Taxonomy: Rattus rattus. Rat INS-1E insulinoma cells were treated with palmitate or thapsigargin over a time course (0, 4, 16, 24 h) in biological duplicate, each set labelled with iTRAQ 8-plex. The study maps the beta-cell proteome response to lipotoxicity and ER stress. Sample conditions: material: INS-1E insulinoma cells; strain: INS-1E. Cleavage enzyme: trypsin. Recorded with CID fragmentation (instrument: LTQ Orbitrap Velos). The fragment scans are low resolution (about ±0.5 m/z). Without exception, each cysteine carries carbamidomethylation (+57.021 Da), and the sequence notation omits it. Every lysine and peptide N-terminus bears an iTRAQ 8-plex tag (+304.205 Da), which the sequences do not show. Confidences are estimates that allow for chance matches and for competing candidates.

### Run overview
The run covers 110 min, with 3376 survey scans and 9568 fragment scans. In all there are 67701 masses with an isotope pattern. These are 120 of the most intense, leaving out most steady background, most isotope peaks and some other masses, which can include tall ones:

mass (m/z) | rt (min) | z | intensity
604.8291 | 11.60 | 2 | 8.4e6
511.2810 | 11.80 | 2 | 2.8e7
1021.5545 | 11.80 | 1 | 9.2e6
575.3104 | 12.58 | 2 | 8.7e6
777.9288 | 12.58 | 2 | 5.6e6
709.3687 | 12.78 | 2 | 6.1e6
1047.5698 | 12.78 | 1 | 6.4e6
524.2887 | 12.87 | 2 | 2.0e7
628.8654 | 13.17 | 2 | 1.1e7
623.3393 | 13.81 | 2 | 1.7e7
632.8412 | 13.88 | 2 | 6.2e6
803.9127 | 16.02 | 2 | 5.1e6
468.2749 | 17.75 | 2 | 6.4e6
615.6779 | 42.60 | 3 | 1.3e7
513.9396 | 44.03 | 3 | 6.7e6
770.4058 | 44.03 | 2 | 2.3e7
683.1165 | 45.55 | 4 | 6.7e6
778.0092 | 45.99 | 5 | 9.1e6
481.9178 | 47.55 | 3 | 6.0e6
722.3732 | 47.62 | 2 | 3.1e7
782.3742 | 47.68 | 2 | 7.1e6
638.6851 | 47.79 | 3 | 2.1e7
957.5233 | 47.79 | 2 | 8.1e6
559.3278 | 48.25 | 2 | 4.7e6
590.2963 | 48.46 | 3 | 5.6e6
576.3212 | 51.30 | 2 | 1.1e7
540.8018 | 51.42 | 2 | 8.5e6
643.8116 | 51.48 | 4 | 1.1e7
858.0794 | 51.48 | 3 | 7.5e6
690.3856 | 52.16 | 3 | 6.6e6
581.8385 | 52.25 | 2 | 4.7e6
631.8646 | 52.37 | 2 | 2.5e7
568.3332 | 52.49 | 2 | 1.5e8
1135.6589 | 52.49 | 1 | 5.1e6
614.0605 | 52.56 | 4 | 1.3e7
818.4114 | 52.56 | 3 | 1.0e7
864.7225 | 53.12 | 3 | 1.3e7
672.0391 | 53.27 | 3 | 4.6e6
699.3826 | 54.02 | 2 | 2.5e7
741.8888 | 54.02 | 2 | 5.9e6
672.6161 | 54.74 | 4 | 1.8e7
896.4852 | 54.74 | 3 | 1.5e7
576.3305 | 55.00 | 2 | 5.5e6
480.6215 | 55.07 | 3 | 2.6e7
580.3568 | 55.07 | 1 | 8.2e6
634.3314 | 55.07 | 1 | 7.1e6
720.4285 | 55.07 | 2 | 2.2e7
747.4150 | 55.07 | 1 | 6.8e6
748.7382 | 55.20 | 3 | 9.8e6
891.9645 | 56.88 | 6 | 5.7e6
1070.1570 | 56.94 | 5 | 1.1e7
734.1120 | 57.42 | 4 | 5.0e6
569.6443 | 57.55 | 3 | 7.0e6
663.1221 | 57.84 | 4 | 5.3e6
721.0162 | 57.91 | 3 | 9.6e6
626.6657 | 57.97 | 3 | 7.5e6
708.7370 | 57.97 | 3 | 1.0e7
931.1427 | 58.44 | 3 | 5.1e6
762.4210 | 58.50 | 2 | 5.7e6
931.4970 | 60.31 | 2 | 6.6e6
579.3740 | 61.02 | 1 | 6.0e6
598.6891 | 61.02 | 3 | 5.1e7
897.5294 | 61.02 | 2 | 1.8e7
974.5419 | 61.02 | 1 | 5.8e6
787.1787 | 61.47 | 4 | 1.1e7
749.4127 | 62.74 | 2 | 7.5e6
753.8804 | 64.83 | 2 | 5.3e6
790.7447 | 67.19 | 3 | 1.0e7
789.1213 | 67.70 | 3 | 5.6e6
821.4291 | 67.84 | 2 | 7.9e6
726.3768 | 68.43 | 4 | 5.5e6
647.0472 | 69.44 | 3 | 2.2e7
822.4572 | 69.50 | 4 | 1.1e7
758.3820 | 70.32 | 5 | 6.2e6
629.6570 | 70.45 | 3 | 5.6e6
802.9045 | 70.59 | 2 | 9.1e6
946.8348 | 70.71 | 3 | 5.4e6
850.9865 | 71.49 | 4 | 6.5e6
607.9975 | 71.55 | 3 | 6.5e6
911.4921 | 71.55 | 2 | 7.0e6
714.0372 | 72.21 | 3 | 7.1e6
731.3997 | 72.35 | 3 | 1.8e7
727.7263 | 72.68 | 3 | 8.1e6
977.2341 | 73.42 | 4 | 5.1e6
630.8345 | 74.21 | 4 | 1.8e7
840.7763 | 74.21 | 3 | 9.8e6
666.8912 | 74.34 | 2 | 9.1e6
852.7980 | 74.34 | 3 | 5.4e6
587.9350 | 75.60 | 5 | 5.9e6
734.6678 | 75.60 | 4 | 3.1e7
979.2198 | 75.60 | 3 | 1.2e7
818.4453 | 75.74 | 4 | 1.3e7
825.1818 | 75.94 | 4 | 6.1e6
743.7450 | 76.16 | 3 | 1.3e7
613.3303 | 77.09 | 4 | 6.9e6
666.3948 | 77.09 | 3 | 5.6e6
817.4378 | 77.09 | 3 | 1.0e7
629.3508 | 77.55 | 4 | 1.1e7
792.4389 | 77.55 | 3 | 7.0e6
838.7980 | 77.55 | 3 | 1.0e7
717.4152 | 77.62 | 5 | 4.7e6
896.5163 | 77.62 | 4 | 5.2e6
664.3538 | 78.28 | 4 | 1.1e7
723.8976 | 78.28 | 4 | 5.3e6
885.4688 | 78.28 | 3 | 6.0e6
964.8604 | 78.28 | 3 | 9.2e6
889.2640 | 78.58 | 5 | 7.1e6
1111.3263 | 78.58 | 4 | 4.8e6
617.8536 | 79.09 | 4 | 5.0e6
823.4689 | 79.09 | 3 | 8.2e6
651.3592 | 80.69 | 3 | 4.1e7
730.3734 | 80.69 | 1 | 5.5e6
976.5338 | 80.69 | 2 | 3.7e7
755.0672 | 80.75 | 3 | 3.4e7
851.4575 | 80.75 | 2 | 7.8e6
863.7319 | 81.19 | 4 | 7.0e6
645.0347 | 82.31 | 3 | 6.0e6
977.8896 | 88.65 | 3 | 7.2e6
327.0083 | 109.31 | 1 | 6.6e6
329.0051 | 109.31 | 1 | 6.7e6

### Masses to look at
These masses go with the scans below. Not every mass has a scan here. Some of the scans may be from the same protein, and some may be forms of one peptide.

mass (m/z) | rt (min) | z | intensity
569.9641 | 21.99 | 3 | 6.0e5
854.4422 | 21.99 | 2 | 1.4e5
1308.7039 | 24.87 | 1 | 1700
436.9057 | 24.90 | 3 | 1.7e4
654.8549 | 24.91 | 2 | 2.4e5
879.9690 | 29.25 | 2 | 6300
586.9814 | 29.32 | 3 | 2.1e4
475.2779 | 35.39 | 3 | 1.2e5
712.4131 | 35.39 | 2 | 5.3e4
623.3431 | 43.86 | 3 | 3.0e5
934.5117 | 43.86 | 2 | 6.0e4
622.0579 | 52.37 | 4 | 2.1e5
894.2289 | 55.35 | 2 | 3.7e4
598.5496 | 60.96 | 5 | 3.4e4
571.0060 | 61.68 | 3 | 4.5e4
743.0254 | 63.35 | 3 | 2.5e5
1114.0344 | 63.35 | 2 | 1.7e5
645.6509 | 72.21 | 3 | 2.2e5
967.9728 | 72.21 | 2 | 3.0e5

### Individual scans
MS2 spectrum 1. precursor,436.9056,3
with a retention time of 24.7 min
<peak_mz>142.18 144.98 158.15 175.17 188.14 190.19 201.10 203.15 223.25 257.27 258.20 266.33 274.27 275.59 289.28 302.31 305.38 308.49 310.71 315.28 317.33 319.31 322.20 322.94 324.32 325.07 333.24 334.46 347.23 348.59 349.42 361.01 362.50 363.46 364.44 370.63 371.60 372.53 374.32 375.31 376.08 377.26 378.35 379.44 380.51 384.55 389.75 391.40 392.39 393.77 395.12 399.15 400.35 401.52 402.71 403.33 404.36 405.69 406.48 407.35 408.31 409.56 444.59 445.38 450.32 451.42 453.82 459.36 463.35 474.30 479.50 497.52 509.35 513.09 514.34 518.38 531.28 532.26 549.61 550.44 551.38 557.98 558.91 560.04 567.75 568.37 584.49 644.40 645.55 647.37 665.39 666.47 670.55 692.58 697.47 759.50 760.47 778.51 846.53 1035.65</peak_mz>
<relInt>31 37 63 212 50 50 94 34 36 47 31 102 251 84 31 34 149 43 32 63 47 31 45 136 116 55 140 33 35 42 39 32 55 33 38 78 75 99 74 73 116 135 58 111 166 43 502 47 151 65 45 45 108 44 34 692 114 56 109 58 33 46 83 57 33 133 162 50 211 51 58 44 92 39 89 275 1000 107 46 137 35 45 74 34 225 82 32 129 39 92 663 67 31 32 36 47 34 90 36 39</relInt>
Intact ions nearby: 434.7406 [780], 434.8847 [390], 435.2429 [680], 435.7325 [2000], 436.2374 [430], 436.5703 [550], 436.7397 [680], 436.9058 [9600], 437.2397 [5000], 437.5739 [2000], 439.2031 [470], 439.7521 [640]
Rank 1: SASDLQEVR - near certain, 99%
From: Zinc finger ZZ-type and EF-hand domain containing 1 (Zzef1, D3ZG78, Rattus norvegicus)
Peak identities:
m/z 175.17: y1
m/z 274.27: y2
m/z 403.33: y3
m/z 531.28: y4
m/z 266.33: y4^2
m/z 644.40: y5
m/z 322.94: y5^2
m/z 759.50: y6
m/z 380.51: y6^2
m/z 846.53: y7
m/z 459.36: y8^2
m/z 392.39: b1
m/z 463.35: b2
m/z 550.44: b3
m/z 665.39: b4
m/z 333.24: b4^2
m/z 778.51: b5
m/z 389.75: b5^2
m/z 453.82: b6^2
m/z 1035.65: b7
m/z 518.38: b7^2
m/z 567.75: b8^2
m/z 158.15: y1-17
m/z 514.34: y4-17
m/z 647.37: b4-18
m/z 324.32: b4-18^2
m/z 509.35: b7-18^2
m/z 404.36: y3 13C
m/z 532.26: y4 13C
m/z 551.38: b3 13C
m/z 645.55: y5 13C
m/z 666.47: b4 13C

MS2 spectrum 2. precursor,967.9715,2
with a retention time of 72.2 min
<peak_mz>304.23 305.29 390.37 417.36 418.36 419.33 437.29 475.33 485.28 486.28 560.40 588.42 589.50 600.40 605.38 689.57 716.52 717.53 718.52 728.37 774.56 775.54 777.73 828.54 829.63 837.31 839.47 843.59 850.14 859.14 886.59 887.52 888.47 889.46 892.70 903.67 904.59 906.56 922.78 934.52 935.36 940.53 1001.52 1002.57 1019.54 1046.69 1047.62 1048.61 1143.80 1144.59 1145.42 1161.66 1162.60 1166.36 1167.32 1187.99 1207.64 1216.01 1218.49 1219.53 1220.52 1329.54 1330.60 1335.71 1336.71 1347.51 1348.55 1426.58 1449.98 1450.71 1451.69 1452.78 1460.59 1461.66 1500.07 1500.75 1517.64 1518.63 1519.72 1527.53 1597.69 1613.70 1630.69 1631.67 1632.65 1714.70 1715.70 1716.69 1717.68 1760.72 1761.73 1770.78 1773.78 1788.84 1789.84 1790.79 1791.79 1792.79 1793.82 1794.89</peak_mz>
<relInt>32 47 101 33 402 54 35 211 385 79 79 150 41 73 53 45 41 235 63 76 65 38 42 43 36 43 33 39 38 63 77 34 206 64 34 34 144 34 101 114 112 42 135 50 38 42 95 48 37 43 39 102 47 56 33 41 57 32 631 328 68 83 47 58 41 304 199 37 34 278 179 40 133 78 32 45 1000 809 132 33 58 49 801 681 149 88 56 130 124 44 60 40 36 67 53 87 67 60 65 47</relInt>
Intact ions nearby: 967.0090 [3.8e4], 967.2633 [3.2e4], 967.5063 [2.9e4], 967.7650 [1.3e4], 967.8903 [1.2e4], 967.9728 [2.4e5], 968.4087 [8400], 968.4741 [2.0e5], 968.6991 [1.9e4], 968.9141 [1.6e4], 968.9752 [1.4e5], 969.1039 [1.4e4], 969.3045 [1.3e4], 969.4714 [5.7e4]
Rank 1: IGLEGCLCQDFYR - near certain, 99%
From: Cleavage and polyadenylation specificity factor subunit 2 (Cpsf2, A0A0G2KA08, Rattus norvegicus)
Peak identities:
m/z 485.28: y3
m/z 600.40: y4
m/z 728.37: y5
m/z 888.47: y6
m/z 1001.52: y7
m/z 1161.66: y8
m/z 1218.49: y9
m/z 1347.51: y10
m/z 1460.59: y11
m/z 1517.64: y12
m/z 418.36: b1
m/z 475.33: b2
m/z 588.42: b3
m/z 717.53: b4
m/z 774.56: b5
m/z 934.52: b6
m/z 1047.62: b7
m/z 1207.64: b8
m/z 1335.71: b9
m/z 1450.71: b10
m/z 1597.69: b11
m/z 1760.72: b12
m/z 1329.54: y10-18
m/z 390.37: a1
m/z 560.40: a3
m/z 906.56: a6
m/z 419.33: b1 13C
m/z 486.28: y3 13C
m/z 589.50: b3 13C
m/z 718.52: b4 13C
m/z 775.54: b5 13C
m/z 889.46: y6 13C
m/z 1002.57: y7 13C
m/z 1048.61: b7 13C
m/z 1162.60: y8 13C
m/z 1219.53: y9 13C
m/z 1336.71: b9 13C
m/z 1348.55: y10 13C
m/z 1451.69: b10 13C
m/z 1461.66: y11 13C
m/z 1518.63: y12 13C
m/z 1761.73: b12 13C

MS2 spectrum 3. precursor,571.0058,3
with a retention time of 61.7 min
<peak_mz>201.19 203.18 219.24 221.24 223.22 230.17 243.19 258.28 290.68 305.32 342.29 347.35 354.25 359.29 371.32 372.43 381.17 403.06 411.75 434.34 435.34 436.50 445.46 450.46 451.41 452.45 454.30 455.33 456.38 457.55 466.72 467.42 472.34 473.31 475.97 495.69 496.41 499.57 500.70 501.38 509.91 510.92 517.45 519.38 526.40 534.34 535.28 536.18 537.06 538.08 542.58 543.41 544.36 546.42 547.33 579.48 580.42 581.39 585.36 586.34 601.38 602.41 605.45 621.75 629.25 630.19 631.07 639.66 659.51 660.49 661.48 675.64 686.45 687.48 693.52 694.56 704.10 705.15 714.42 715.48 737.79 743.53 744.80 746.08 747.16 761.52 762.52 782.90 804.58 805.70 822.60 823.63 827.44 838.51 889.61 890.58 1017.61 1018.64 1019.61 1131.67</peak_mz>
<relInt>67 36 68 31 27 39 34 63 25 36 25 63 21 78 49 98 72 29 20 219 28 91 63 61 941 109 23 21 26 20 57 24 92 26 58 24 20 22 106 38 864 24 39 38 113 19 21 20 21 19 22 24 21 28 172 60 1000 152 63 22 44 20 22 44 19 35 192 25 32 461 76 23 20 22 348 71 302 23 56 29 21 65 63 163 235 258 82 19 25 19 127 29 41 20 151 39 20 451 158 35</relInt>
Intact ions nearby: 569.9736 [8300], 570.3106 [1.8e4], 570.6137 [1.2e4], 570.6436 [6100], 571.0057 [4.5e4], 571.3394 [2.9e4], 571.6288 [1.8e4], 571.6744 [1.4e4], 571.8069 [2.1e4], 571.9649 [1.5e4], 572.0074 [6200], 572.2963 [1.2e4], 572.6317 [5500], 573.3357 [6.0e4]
Rank 1: EILTQELEK - near certain, 99%
From: Pericentrin (Pcnt, A0ABK0LT86, Rattus norvegicus)
Peak identities:
m/z 451.41: y1
m/z 580.42: y2
m/z 693.52: y3
m/z 822.60: y4
m/z 475.97: y5^2
m/z 526.40: y6^2
m/z 434.34: b1
m/z 547.33: b2
m/z 660.49: b3
m/z 761.52: b4
m/z 889.61: b5
m/z 1018.64: b6
m/z 509.91: b6^2
m/z 1131.67: b7
m/z 631.07: b8^2
m/z 743.53: b4-18
m/z 372.43: b4-18^2
m/z 436.50: b5-18^2
m/z 519.38: a2
m/z 435.34: b1 13C
m/z 452.45: y1 13C
m/z 581.39: y2 13C
m/z 661.48: b3 13C
m/z 694.56: y3 13C
m/z 762.52: b4 13C
m/z 823.63: y4 13C
m/z 890.58: b5 13C
m/z 1019.61: b6 13C

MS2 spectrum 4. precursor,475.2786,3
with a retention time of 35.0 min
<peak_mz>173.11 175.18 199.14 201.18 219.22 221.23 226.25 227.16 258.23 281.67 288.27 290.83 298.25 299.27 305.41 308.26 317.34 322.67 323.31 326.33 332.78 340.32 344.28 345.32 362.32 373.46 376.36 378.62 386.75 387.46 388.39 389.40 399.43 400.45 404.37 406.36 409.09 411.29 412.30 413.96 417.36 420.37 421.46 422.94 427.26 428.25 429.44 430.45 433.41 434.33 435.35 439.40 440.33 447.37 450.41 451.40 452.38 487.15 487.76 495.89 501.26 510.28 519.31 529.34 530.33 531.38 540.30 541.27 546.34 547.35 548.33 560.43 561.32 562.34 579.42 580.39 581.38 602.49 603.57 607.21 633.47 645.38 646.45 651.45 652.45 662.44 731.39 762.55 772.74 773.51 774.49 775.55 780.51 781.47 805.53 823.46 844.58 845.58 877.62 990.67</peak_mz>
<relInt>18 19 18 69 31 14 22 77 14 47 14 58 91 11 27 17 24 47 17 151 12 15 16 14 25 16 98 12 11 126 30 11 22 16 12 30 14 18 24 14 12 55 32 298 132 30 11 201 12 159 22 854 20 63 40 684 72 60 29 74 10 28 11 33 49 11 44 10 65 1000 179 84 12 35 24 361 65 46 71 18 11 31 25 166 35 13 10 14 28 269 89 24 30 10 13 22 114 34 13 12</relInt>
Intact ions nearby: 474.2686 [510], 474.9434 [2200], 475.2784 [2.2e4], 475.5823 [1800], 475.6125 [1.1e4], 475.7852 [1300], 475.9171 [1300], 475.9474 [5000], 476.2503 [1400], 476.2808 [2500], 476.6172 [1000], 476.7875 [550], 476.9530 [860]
Rank 1: ELPEAEK - near certain, 99%
From: Transcription factor A, mitochondrial (Tfam, Q91ZW1, Rattus norvegicus)
Peak identities:
m/z 451.40: y1
m/z 226.25: y1^2
m/z 580.39: y2
m/z 651.45: y3
m/z 326.33: y3^2
m/z 780.51: y4
m/z 439.40: y5^2
m/z 495.89: y6^2
m/z 434.33: b1
m/z 547.35: b2
m/z 773.51: b4
m/z 387.46: b4^2
m/z 844.58: b5
m/z 422.94: b5^2
m/z 430.45: y5-18^2
m/z 406.36: a1
m/z 435.35: b1 13C
m/z 452.38: y1 13C
m/z 548.33: b2 13C
m/z 581.38: y2 13C
m/z 652.45: y3 13C
m/z 774.49: b4 13C
m/z 781.47: y4 13C
m/z 845.58: b5 13C

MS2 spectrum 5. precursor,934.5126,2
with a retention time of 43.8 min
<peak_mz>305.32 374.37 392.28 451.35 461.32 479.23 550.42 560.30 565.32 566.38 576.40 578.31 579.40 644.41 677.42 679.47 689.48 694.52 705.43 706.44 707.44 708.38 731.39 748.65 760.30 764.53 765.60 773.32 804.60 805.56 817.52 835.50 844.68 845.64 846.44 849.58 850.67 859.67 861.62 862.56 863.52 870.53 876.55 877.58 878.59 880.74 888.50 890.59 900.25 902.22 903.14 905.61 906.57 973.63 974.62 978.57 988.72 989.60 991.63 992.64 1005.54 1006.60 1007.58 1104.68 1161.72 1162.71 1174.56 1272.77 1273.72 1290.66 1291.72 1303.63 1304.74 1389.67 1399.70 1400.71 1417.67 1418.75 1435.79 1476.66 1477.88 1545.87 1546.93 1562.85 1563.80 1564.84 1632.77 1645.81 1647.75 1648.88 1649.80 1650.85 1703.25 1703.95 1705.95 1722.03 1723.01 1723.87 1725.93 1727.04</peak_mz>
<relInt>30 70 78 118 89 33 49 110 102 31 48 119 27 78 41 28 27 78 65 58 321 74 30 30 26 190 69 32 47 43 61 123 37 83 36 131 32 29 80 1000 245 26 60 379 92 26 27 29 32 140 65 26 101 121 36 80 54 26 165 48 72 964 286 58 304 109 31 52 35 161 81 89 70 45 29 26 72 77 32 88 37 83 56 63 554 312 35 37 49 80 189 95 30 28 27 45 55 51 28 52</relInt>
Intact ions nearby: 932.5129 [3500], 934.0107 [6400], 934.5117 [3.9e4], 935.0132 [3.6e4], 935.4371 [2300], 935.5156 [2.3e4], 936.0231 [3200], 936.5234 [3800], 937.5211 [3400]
Rank 1: SSVEGLEPAENK - near certain, 99%
From: Signal recognition particle 14 kDa protein (Srp14, A0A8I5Y6U5, Rattus norvegicus)
Peak identities:
m/z 565.32: y2
m/z 694.52: y3
m/z 862.56: y5
m/z 991.63: y6
m/z 1104.68: y7
m/z 1161.72: y8
m/z 1290.66: y9
m/z 1476.66: y11
m/z 392.28: b1
m/z 479.23: b2
m/z 578.31: b3
m/z 707.44: b4
m/z 764.53: b5
m/z 877.58: b6
m/z 1006.60: b7
m/z 1174.56: b9
m/z 1303.63: b10
m/z 1417.67: b11
m/z 677.42: y3-17
m/z 973.63: y6-18
m/z 1272.77: y9-18
m/z 461.32: b2-18
m/z 560.30: b3-18
m/z 689.48: b4-18
m/z 1399.70: b11-18
m/z 550.42: a3
m/z 679.47: a4
m/z 849.58: a6
m/z 978.57: a7
m/z 451.35: y1 or a2
m/z 566.38: y2 13C
m/z 579.40: b3 13C
m/z 708.38: b4 13C
m/z 863.52: y5 13C
m/z 878.59: b6 13C
m/z 992.64: y6 13C
m/z 1007.58: b7 13C
m/z 1162.71: y8 13C
m/z 1291.72: y9 13C
m/z 1304.74: b10 13C
m/z 1418.75: b11 13C

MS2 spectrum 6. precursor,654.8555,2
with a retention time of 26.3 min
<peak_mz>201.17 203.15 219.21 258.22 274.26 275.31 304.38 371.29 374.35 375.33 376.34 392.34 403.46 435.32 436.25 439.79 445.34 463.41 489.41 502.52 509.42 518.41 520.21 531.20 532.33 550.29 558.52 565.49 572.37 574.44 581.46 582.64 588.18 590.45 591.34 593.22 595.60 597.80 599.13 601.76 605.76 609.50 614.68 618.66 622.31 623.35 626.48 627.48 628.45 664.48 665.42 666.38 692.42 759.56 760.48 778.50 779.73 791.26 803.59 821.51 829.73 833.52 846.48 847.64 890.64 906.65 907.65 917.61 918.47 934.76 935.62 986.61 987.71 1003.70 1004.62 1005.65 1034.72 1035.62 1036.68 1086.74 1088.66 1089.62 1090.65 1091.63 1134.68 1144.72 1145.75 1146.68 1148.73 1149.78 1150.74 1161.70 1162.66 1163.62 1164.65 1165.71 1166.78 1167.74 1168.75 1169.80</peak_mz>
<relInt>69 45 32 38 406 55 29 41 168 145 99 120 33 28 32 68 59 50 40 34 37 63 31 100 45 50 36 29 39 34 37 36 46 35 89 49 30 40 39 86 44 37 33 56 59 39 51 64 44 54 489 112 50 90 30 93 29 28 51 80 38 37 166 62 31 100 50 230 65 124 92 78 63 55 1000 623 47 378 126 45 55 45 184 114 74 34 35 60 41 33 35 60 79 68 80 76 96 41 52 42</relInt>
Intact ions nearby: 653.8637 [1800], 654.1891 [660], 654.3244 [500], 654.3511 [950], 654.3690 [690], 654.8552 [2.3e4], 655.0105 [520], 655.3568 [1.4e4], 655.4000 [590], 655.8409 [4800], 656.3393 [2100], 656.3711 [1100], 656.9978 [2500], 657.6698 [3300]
Same neutral mass as scan 1, at another charge, but 2 min later. Recurring here: that scan's b2, b4, b5, b7, y2, y3, y6 and y7.
Rank 1: SASDLQEVR - near certain, 99%
From: Zinc finger ZZ-type and EF-hand domain containing 1 (Zzef1, D3ZG78, Rattus norvegicus)
Peak identities:
m/z 274.26: y2
m/z 403.46: y3
m/z 759.56: y6
m/z 846.48: y7
m/z 917.61: y8
m/z 392.34: b1
m/z 463.41: b2
m/z 665.42: b4
m/z 778.50: b5
m/z 906.65: b6
m/z 1035.62: b7
m/z 1134.68: b8
m/z 626.48: y5-18
m/z 445.34: b2-18
m/z 435.32: a2
m/z 666.38: b4 13C
m/z 847.64: y7 13C
m/z 907.65: b6 13C
m/z 918.47: y8 13C
m/z 1036.68: b7 13C

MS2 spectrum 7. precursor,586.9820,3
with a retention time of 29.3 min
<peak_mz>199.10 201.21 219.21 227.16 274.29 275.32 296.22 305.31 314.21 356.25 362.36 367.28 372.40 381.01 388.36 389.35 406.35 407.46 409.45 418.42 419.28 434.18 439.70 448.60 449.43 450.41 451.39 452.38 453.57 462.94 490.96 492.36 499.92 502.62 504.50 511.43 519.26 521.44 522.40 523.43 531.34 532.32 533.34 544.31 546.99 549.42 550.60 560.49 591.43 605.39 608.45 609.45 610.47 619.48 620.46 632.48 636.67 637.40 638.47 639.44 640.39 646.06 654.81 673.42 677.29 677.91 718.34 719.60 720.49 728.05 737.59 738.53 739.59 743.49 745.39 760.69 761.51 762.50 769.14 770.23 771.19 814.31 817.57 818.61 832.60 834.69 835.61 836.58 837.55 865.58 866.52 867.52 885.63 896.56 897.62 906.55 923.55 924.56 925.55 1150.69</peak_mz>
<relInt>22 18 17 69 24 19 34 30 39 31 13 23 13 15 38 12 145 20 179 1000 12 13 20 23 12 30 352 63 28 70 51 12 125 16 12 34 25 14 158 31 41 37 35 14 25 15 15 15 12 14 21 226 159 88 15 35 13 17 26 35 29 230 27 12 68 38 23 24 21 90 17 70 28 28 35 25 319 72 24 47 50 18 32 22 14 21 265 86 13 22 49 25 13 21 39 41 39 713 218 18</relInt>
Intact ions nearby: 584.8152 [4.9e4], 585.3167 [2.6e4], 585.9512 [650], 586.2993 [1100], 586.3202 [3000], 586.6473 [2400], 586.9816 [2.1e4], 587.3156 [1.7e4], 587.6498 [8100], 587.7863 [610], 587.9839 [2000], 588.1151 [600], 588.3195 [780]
Rank 1: TPEEYPESAK - near certain, 99%
From: N(G),N(G)-dimethylarginine dimethylaminohydrolase 1 (Ddah1, O08557, Rattus norvegicus)
Peak identities:
m/z 451.39: y1
m/z 522.40: y2
m/z 609.45: y3
m/z 305.31: y3^2
m/z 738.53: y4
m/z 835.61: y5
m/z 418.42: y5^2
m/z 499.92: y6^2
m/z 406.35: b1
m/z 632.48: b3
m/z 761.51: b4
m/z 924.56: b5
m/z 462.94: b5^2
m/z 511.43: b6^2
m/z 619.48: b8^2
m/z 817.57: y5-18
m/z 409.45: y5-18^2
m/z 743.49: b4-18
m/z 906.55: b5-18
m/z 646.06: b9-18^2
m/z 407.46: b1 13C
m/z 452.38: y1 13C
m/z 523.43: y2 13C
m/z 739.59: y4 13C
m/z 762.50: b4 13C
m/z 818.61: y5-18 13C
m/z 836.58: y5 13C
m/z 925.55: b5 13C

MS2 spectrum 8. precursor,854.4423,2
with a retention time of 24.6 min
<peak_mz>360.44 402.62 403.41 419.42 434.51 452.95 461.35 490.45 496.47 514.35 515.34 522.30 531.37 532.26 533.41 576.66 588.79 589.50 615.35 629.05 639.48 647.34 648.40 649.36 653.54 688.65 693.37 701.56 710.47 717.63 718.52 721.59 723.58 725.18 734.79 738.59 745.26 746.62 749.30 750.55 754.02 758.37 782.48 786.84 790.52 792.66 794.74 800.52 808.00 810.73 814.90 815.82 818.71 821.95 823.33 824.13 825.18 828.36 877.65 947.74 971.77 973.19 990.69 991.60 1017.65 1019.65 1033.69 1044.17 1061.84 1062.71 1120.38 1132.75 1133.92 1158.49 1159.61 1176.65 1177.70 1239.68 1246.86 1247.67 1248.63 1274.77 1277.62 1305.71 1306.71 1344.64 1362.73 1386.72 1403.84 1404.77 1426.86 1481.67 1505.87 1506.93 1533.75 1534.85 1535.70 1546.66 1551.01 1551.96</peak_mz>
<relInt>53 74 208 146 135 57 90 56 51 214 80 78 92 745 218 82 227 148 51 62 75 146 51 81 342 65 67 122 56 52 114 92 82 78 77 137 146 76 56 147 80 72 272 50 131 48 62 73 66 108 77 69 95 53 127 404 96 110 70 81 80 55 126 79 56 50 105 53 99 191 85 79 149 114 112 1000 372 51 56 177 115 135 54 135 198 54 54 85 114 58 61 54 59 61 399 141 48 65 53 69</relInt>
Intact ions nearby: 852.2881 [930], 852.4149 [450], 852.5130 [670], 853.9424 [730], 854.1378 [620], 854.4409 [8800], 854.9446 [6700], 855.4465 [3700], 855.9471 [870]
Rank 1: RAGELTEDEVER - near certain, 99%
From: Small ribosomal subunit protein uS13 (Rps18, P62271, Rattus norvegicus)
Peak identities:
m/z 403.41: y3
m/z 647.34: y5
m/z 990.69: y8
m/z 1247.67: y11
m/z 461.35: b1
m/z 589.50: b3
m/z 718.52: b4
m/z 531.37: b7^2
m/z 1305.71: b9
m/z 653.54: b9^2
m/z 1533.75: b11
m/z 758.37: y6-18
m/z 701.56: b4-17
m/z 1386.72: b10-18
m/z 1505.87: a11
m/z 514.35: b2-18 or y4-18
m/z 532.26: y4 or b2
m/z 588.79: y10^2 or b8^2
m/z 1158.49: y10-18 or b8-18
m/z 1176.65: y10 or b8
m/z 648.40: y5 13C
m/z 991.60: y8 13C
m/z 1248.63: y11 13C
m/z 1534.85: b11 13C

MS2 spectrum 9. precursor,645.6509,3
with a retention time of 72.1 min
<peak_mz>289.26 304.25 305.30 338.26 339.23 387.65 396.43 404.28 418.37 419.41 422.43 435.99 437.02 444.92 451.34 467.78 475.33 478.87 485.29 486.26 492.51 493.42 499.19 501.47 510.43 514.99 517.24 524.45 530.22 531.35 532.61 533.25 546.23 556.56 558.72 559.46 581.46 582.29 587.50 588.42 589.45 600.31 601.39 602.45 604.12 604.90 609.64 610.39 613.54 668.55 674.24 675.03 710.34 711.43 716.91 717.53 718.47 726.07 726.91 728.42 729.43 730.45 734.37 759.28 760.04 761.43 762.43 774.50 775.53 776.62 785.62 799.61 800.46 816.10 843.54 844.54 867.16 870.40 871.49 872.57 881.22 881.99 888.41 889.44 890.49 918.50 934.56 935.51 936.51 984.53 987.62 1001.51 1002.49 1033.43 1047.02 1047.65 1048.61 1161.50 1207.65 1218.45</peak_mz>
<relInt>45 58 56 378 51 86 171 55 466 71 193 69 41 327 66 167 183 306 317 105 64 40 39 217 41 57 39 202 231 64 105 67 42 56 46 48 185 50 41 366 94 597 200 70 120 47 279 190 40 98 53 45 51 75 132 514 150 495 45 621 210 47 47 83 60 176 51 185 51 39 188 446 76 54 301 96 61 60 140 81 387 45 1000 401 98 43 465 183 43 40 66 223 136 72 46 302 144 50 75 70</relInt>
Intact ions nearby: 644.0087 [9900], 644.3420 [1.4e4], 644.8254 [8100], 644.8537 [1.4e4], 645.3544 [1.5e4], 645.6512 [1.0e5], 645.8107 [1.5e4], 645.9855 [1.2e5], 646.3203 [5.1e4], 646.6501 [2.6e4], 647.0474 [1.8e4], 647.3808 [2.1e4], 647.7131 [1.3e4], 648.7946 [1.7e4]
Same neutral mass as scan 2, at another charge and at about the same time. Recurring here: that scan's b7, b8, y3, y4, y5, y6, y7 and y8.
Rank 1: IGLEGCLCQDFYR - near certain, 99%
From: Cleavage and polyadenylation specificity factor subunit 2 (Cpsf2, A0A0G2KA08, Rattus norvegicus)
Peak identities:
m/z 338.26: y2
m/z 485.29: y3
m/z 600.31: y4
m/z 728.42: y5
m/z 888.41: y6
m/z 444.92: y6^2
m/z 1001.51: y7
m/z 501.47: y7^2
m/z 1161.50: y8
m/z 581.46: y8^2
m/z 609.64: y9^2
m/z 759.28: y12^2
m/z 418.37: b1
m/z 475.33: b2
m/z 588.42: b3
m/z 717.53: b4
m/z 774.50: b5
m/z 934.56: b6
m/z 467.78: b6^2
m/z 1047.65: b7
m/z 524.45: b7^2
m/z 1207.65: b8
m/z 668.55: b9^2
m/z 726.07: b10^2
m/z 799.61: b11^2
m/z 881.22: b12^2
m/z 710.34: y5-18
m/z 870.40: y6-18
m/z 984.53: y7-17
m/z 716.91: b10-18^2
m/z 419.41: b1 13C
m/z 486.26: y3 13C
m/z 589.45: b3 13C
m/z 601.39: y4 13C
m/z 718.47: b4 13C
m/z 729.43: y5 13C
m/z 775.53: b5 13C
m/z 889.44: y6 13C
m/z 935.51: b6 13C
m/z 1002.49: y7 13C
m/z 1048.61: b7 13C

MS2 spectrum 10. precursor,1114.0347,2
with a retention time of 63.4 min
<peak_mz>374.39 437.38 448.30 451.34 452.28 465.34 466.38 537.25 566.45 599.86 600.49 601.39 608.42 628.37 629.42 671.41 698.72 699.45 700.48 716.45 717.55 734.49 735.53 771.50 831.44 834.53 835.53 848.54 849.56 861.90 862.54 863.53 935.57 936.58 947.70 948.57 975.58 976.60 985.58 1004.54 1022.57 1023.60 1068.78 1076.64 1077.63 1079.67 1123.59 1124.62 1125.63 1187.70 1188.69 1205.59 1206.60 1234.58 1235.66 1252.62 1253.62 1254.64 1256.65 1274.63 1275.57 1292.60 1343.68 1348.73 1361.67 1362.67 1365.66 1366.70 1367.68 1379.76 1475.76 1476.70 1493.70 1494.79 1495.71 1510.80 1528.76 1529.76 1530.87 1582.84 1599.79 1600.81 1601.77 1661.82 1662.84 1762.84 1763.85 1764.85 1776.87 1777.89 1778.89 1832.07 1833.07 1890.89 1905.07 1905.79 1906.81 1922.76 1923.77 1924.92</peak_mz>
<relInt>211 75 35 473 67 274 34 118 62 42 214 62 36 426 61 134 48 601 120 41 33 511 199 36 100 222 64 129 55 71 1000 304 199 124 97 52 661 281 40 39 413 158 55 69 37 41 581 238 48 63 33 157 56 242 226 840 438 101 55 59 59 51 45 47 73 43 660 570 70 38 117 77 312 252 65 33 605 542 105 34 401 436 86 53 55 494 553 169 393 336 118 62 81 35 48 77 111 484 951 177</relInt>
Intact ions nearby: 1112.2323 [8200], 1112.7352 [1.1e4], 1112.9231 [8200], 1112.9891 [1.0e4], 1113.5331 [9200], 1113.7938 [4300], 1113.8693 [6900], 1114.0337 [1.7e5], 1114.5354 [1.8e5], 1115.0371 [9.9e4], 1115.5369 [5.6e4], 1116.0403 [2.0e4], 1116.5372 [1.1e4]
Rank 1: CYAYIETSSNPADIYR - near certain, 99%
From: Zinc finger ZZ-type and EF-hand domain containing 1 (Zzef1, D3ZG78, Rattus norvegicus)
Peak identities:
m/z 451.34: y3
m/z 566.45: y4
m/z 734.49: y6
m/z 848.54: y7
m/z 935.57: y8
m/z 1022.57: y9
m/z 1123.59: y10
m/z 1252.62: y11
m/z 1365.66: y12
m/z 1528.76: y13
m/z 1599.79: y14
m/z 1762.84: y15
m/z 465.34: b1
m/z 628.37: b2
m/z 699.45: b3
m/z 862.54: b4
m/z 975.58: b5
m/z 1205.59: b7
m/z 1292.60: b8
m/z 1379.76: b9
m/z 1493.70: b10
m/z 1661.82: b12
m/z 1776.87: b13
m/z 716.45: y6-18
m/z 831.44: y7-17
m/z 1004.54: y9-18
m/z 1234.58: y11-18
m/z 1348.73: y12-17
m/z 1510.80: y13-18
m/z 1582.84: y14-17
m/z 1187.70: b7-18
m/z 1274.63: b8-18
m/z 1361.67: b9-18
m/z 1475.76: b10-18
m/z 437.38: a1
m/z 600.49: a2
m/z 671.41: a3
m/z 834.53: a4
m/z 947.70: a5
m/z 1076.64: a6
m/z 452.28: y3 13C
m/z 466.38: b1 13C
m/z 629.42: b2 13C
m/z 700.48: b3 13C
m/z 735.53: y6 13C
m/z 849.56: y7 13C
m/z 863.53: b4 13C
m/z 936.58: y8 13C
m/z 976.60: b5 13C
m/z 1023.60: y9 13C
m/z 1124.62: y10 13C
m/z 1188.69: b7-18 13C
m/z 1206.60: b7 13C
m/z 1235.66: y11-18 13C
m/z 1253.62: y11 13C
m/z 1275.57: b8-18 13C
m/z 1362.67: b9-18 13C
m/z 1366.70: y12 13C
m/z 1494.79: b10 13C
m/z 1529.76: y13 13C
m/z 1600.81: y14 13C
m/z 1662.84: b12 13C
m/z 1763.85: y15 13C
m/z 1777.89: b13 13C

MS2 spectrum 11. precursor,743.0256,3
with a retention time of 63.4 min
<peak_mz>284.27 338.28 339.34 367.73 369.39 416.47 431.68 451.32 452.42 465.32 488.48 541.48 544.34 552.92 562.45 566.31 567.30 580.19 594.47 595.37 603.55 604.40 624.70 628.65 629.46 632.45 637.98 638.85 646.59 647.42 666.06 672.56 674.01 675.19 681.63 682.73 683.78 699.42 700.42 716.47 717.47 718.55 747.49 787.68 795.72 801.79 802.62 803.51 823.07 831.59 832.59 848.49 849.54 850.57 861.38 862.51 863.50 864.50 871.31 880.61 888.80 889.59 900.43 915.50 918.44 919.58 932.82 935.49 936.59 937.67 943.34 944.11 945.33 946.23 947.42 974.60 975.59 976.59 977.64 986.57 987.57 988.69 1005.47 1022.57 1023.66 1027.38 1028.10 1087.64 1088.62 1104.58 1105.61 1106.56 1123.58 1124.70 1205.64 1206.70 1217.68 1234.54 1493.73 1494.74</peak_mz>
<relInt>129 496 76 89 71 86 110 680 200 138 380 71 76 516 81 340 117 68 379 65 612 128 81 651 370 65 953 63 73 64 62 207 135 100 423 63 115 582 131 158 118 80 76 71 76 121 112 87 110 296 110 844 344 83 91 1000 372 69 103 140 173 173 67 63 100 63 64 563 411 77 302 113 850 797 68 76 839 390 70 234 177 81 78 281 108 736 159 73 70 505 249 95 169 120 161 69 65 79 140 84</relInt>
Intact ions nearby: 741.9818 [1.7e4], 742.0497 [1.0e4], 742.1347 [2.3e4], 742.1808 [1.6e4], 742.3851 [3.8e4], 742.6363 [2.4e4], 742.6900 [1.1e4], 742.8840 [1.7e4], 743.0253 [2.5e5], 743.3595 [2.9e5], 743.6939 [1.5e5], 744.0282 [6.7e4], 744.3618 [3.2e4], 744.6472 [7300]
The same neutral mass as scan 10, in a different charge state and at about the same time. Shared peaks include that scan's b7, b10, y3, y4, y7, y8, y9 and y10.
Rank 1: CYAYIETSSNPADIYR - near certain, 99%
From: Zinc finger ZZ-type and EF-hand domain containing 1 (Zzef1, D3ZG78, Rattus norvegicus)
Peak identities:
m/z 338.28: y2
m/z 451.32: y3
m/z 566.31: y4
m/z 367.73: y6^2
m/z 848.49: y7
m/z 935.49: y8
m/z 1022.57: y9
m/z 1123.58: y10
m/z 562.45: y10^2
m/z 683.78: y12^2
m/z 465.32: b1
m/z 699.42: b3
m/z 862.51: b4
m/z 975.59: b5
m/z 1104.58: b6
m/z 1205.64: b7
m/z 1493.73: b10
m/z 747.49: b10^2
m/z 831.59: b12^2
m/z 945.33: b14^2
m/z 1027.38: b15^2
m/z 716.47: y6-18
m/z 637.98: b8-18^2
m/z 681.63: b9-18^2
m/z 452.42: y3 13C
m/z 567.30: y4 13C
m/z 700.42: b3 13C
m/z 849.54: y7 13C
m/z 863.50: b4 13C
m/z 936.59: y8 13C
m/z 976.59: b5 13C
m/z 1023.66: y9 13C
m/z 1105.61: b6 13C
m/z 1124.70: y10 13C
m/z 1206.70: b7 13C
m/z 1494.74: b10 13C

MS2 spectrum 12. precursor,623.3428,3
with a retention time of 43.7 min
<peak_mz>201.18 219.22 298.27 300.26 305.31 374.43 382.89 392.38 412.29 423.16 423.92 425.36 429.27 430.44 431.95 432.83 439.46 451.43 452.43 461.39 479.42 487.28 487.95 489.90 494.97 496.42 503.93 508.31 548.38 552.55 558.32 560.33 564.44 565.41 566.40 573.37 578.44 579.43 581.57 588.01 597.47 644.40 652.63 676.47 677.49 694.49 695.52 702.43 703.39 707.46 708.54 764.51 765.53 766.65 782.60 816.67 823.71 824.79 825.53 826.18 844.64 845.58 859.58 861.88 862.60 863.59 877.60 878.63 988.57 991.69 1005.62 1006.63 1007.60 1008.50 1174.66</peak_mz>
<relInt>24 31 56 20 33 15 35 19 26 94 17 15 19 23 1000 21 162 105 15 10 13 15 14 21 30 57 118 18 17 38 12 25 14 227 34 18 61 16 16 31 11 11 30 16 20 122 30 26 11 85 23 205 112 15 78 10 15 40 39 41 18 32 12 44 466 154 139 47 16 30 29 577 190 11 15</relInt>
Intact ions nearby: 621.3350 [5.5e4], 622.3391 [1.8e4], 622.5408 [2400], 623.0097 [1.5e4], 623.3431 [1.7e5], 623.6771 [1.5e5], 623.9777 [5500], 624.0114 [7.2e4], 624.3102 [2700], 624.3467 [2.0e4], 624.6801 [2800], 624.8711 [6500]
The same neutral mass as scan 5, in a different charge state and at about the same time. Shared peaks include scan 5's b4, b5, b6, b7, y2, y3, y5 and y6.
Rank 1: SSVEGLEPAENK - near certain, 99%
From: Signal recognition particle 14 kDa protein (Srp14, A0A8I5Y6U5, Rattus norvegicus)
Peak identities:
m/z 451.43: y1
m/z 565.41: y2
m/z 694.49: y3
m/z 765.53: y4
m/z 862.60: y5
m/z 431.95: y5^2
m/z 991.69: y6
m/z 496.42: y6^2
m/z 578.44: b3
m/z 707.46: b4
m/z 764.51: b5
m/z 877.60: b6
m/z 439.46: b6^2
m/z 1006.63: b7
m/z 503.93: b7^2
m/z 552.55: b8^2
m/z 588.01: b9^2
m/z 652.63: b10^2
m/z 845.58: y5-17
m/z 560.33: b3-18
m/z 430.44: b6-18^2
m/z 494.97: b7-18^2
m/z 452.43: y1 13C
m/z 566.40: y2 13C
m/z 579.43: b3 13C
m/z 708.54: b4 13C
m/z 766.65: y4 13C
m/z 863.59: y5 13C
m/z 878.63: b6 13C
m/z 1007.60: b7 13C

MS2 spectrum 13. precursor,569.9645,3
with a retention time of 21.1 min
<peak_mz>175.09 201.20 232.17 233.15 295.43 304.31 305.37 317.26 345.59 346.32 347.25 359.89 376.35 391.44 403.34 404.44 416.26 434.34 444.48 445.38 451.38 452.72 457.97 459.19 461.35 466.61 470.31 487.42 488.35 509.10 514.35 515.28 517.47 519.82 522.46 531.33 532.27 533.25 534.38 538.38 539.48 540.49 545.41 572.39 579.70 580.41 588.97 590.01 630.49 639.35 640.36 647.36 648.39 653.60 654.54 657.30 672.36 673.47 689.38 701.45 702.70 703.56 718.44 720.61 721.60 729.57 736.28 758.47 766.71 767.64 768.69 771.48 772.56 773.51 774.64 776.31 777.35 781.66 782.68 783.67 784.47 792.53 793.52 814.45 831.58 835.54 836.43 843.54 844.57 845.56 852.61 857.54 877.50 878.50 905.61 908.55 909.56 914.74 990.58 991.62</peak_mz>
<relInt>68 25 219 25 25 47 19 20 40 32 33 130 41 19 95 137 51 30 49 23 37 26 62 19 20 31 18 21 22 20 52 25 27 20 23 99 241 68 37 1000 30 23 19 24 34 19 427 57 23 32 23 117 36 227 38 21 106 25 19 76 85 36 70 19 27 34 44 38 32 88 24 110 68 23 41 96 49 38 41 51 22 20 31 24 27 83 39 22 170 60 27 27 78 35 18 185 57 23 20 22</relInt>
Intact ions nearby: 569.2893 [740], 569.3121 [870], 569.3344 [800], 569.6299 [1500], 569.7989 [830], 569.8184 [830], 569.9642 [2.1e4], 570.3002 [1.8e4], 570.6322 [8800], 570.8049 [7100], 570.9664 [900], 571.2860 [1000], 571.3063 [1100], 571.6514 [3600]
Same neutral mass as scan 8, at another charge, but 3 min earlier. Shared peaks include scan 8's b1, b4, b7^2, b9^2, y3 and y5.
Rank 1: RAGELTEDEVER - near certain, 99%
From: Small ribosomal subunit protein uS13 (Rps18, P62271, Rattus norvegicus)
Peak identities:
m/z 175.09: y1
m/z 403.34: y3
m/z 647.36: y5
m/z 776.31: y6
m/z 877.50: y7
m/z 461.35: b1
m/z 718.44: b4
m/z 359.89: b4^2
m/z 831.58: b5
m/z 531.33: b7^2
m/z 653.60: b9^2
m/z 702.70: b10^2
m/z 767.64: b11^2
m/z 532.27: y4 or b2
m/z 588.97: y10^2 or b8^2
m/z 648.39: y5 13C
m/z 777.35: y6 13C
m/z 878.50: y7 13C

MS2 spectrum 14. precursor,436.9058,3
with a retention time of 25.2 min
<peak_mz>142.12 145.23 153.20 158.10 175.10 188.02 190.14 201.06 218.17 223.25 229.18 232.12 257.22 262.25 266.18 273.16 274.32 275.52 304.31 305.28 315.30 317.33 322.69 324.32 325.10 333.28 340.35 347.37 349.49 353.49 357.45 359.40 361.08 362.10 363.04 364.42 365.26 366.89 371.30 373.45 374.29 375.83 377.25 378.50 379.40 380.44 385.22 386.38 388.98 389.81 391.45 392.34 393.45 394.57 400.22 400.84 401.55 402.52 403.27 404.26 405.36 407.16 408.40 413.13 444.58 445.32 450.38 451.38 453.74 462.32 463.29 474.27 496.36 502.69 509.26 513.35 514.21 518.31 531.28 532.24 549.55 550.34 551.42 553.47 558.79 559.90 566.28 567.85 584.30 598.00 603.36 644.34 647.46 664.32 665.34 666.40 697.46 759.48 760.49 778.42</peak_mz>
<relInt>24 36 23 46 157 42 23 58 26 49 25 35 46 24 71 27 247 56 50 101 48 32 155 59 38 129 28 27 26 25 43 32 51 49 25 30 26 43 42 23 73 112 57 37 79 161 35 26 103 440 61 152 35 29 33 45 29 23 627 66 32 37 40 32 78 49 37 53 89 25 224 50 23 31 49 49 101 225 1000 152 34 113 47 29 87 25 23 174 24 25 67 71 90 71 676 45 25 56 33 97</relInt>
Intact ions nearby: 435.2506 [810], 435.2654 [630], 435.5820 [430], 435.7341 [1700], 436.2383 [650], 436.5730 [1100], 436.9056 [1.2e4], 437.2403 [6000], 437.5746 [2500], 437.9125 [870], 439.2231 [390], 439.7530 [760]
The same precursor as scan 1 and at about the same time. The peaks in common include scan 1's y1, y2, y3, y4, y5, y5^2, y6 and y6^2.
Rank 1: SASDLQEVR - near certain, 99%
From: Zinc finger ZZ-type and EF-hand domain containing 1 (Zzef1, D3ZG78, Rattus norvegicus)
Peak identities:
m/z 175.10: y1
m/z 274.32: y2
m/z 403.27: y3
m/z 531.28: y4
m/z 644.34: y5
m/z 322.69: y5^2
m/z 759.48: y6
m/z 380.44: y6^2
m/z 392.34: b1
m/z 463.29: b2
m/z 550.34: b3
m/z 665.34: b4
m/z 333.28: b4^2
m/z 778.42: b5
m/z 389.81: b5^2
m/z 453.74: b6^2
m/z 518.31: b7^2
m/z 567.85: b8^2
m/z 558.79: b8-18^2
m/z 393.45: b1 13C
m/z 404.26: y3 13C
m/z 532.24: y4 13C
m/z 551.42: b3 13C
m/z 666.40: b4 13C
m/z 760.49: y6 13C

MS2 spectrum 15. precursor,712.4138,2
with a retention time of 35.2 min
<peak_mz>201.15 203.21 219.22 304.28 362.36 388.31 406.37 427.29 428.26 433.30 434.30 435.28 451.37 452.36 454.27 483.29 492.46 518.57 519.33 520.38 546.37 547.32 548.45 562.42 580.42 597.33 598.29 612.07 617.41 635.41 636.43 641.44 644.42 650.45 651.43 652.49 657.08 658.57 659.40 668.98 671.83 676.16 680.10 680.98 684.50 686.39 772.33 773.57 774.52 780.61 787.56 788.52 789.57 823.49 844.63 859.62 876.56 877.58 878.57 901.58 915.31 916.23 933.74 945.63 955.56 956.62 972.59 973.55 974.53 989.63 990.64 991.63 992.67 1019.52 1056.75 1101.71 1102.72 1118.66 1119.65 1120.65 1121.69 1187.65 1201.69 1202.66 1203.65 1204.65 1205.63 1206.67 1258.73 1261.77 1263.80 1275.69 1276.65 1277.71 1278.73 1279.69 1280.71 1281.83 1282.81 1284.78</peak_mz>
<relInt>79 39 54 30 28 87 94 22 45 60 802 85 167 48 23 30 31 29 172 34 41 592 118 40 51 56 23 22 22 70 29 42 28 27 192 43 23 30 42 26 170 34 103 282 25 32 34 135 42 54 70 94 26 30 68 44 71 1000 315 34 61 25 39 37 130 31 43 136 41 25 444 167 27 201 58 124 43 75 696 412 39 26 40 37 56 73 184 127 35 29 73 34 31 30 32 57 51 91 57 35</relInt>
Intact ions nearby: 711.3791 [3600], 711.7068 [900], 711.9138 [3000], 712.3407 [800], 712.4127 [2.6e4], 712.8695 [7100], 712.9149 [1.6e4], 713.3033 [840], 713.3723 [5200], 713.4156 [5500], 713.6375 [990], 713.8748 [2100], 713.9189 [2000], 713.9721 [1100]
Same neutral mass as scan 4, in a different charge state and at about the same time. The peaks in common include scan 4's b1, b2, b4, b5, y1, y2 and y3.
Rank 1: ELPEAEK - near certain, 98%
From: Transcription factor A, mitochondrial (Tfam, Q91ZW1, Rattus norvegicus)
Peak identities:
m/z 451.37: y1
m/z 580.42: y2
m/z 651.43: y3
m/z 877.58: y5
m/z 990.64: y6
m/z 434.30: b1
m/z 547.32: b2
m/z 644.42: b3
m/z 773.57: b4
m/z 844.63: b5
m/z 973.55: b6
m/z 562.42: y2-18
m/z 859.62: y5-18
m/z 972.59: y6-18
m/z 955.56: b6-18
m/z 406.37: a1
m/z 519.33: a2
m/z 435.28: b1 13C
m/z 452.36: y1 13C
m/z 548.45: b2 13C
m/z 652.49: y3 13C
m/z 774.52: b4 13C
m/z 878.57: y5 13C
m/z 956.62: b6-18 13C
m/z 974.53: b6 13C
m/z 991.63: y6 13C

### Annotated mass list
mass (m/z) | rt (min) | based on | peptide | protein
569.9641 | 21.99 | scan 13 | RAGELTEDEVER | Rps18
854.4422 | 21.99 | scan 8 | RAGELTEDEVER | Rps18
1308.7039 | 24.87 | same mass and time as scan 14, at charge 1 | SASDLQEVR | Zzef1
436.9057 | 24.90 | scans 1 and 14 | SASDLQEVR | Zzef1
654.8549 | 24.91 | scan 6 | SASDLQEVR | Zzef1
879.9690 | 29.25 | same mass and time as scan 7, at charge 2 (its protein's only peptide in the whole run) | TPEEYPESAK | Ddah1 (rests on one peptide)
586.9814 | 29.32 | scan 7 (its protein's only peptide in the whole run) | TPEEYPESAK | Ddah1 (rests on one peptide)
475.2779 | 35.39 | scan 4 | ELPEAEK | Tfam
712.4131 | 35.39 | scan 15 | ELPEAEK | Tfam
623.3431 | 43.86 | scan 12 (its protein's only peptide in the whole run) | SSVEGLEPAENK | Srp14 (rests on one peptide)
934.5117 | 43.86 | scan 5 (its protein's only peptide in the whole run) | SSVEGLEPAENK | Srp14 (rests on one peptide)
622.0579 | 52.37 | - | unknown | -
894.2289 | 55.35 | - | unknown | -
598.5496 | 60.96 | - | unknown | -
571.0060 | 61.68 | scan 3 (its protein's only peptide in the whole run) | EILTQELEK | Pcnt (rests on one peptide)
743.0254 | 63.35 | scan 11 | CYAYIETSSNPADIYR | Zzef1
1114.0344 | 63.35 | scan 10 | CYAYIETSSNPADIYR | Zzef1
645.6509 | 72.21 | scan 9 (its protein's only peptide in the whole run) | IGLEGCLCQDFYR | Cpsf2 (rests on one peptide)
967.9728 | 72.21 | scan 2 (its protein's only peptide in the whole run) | IGLEGCLCQDFYR | Cpsf2 (rests on one peptide)

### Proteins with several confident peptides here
- Scans 1, 6, 10, 11 and 14: 2 peptides of Zinc finger ZZ-type and EF-hand domain containing 1 (Zzef1, D3ZG78, Rattus norvegicus). These scans cover residues 252-267 and 324-332 of its 2965 residues.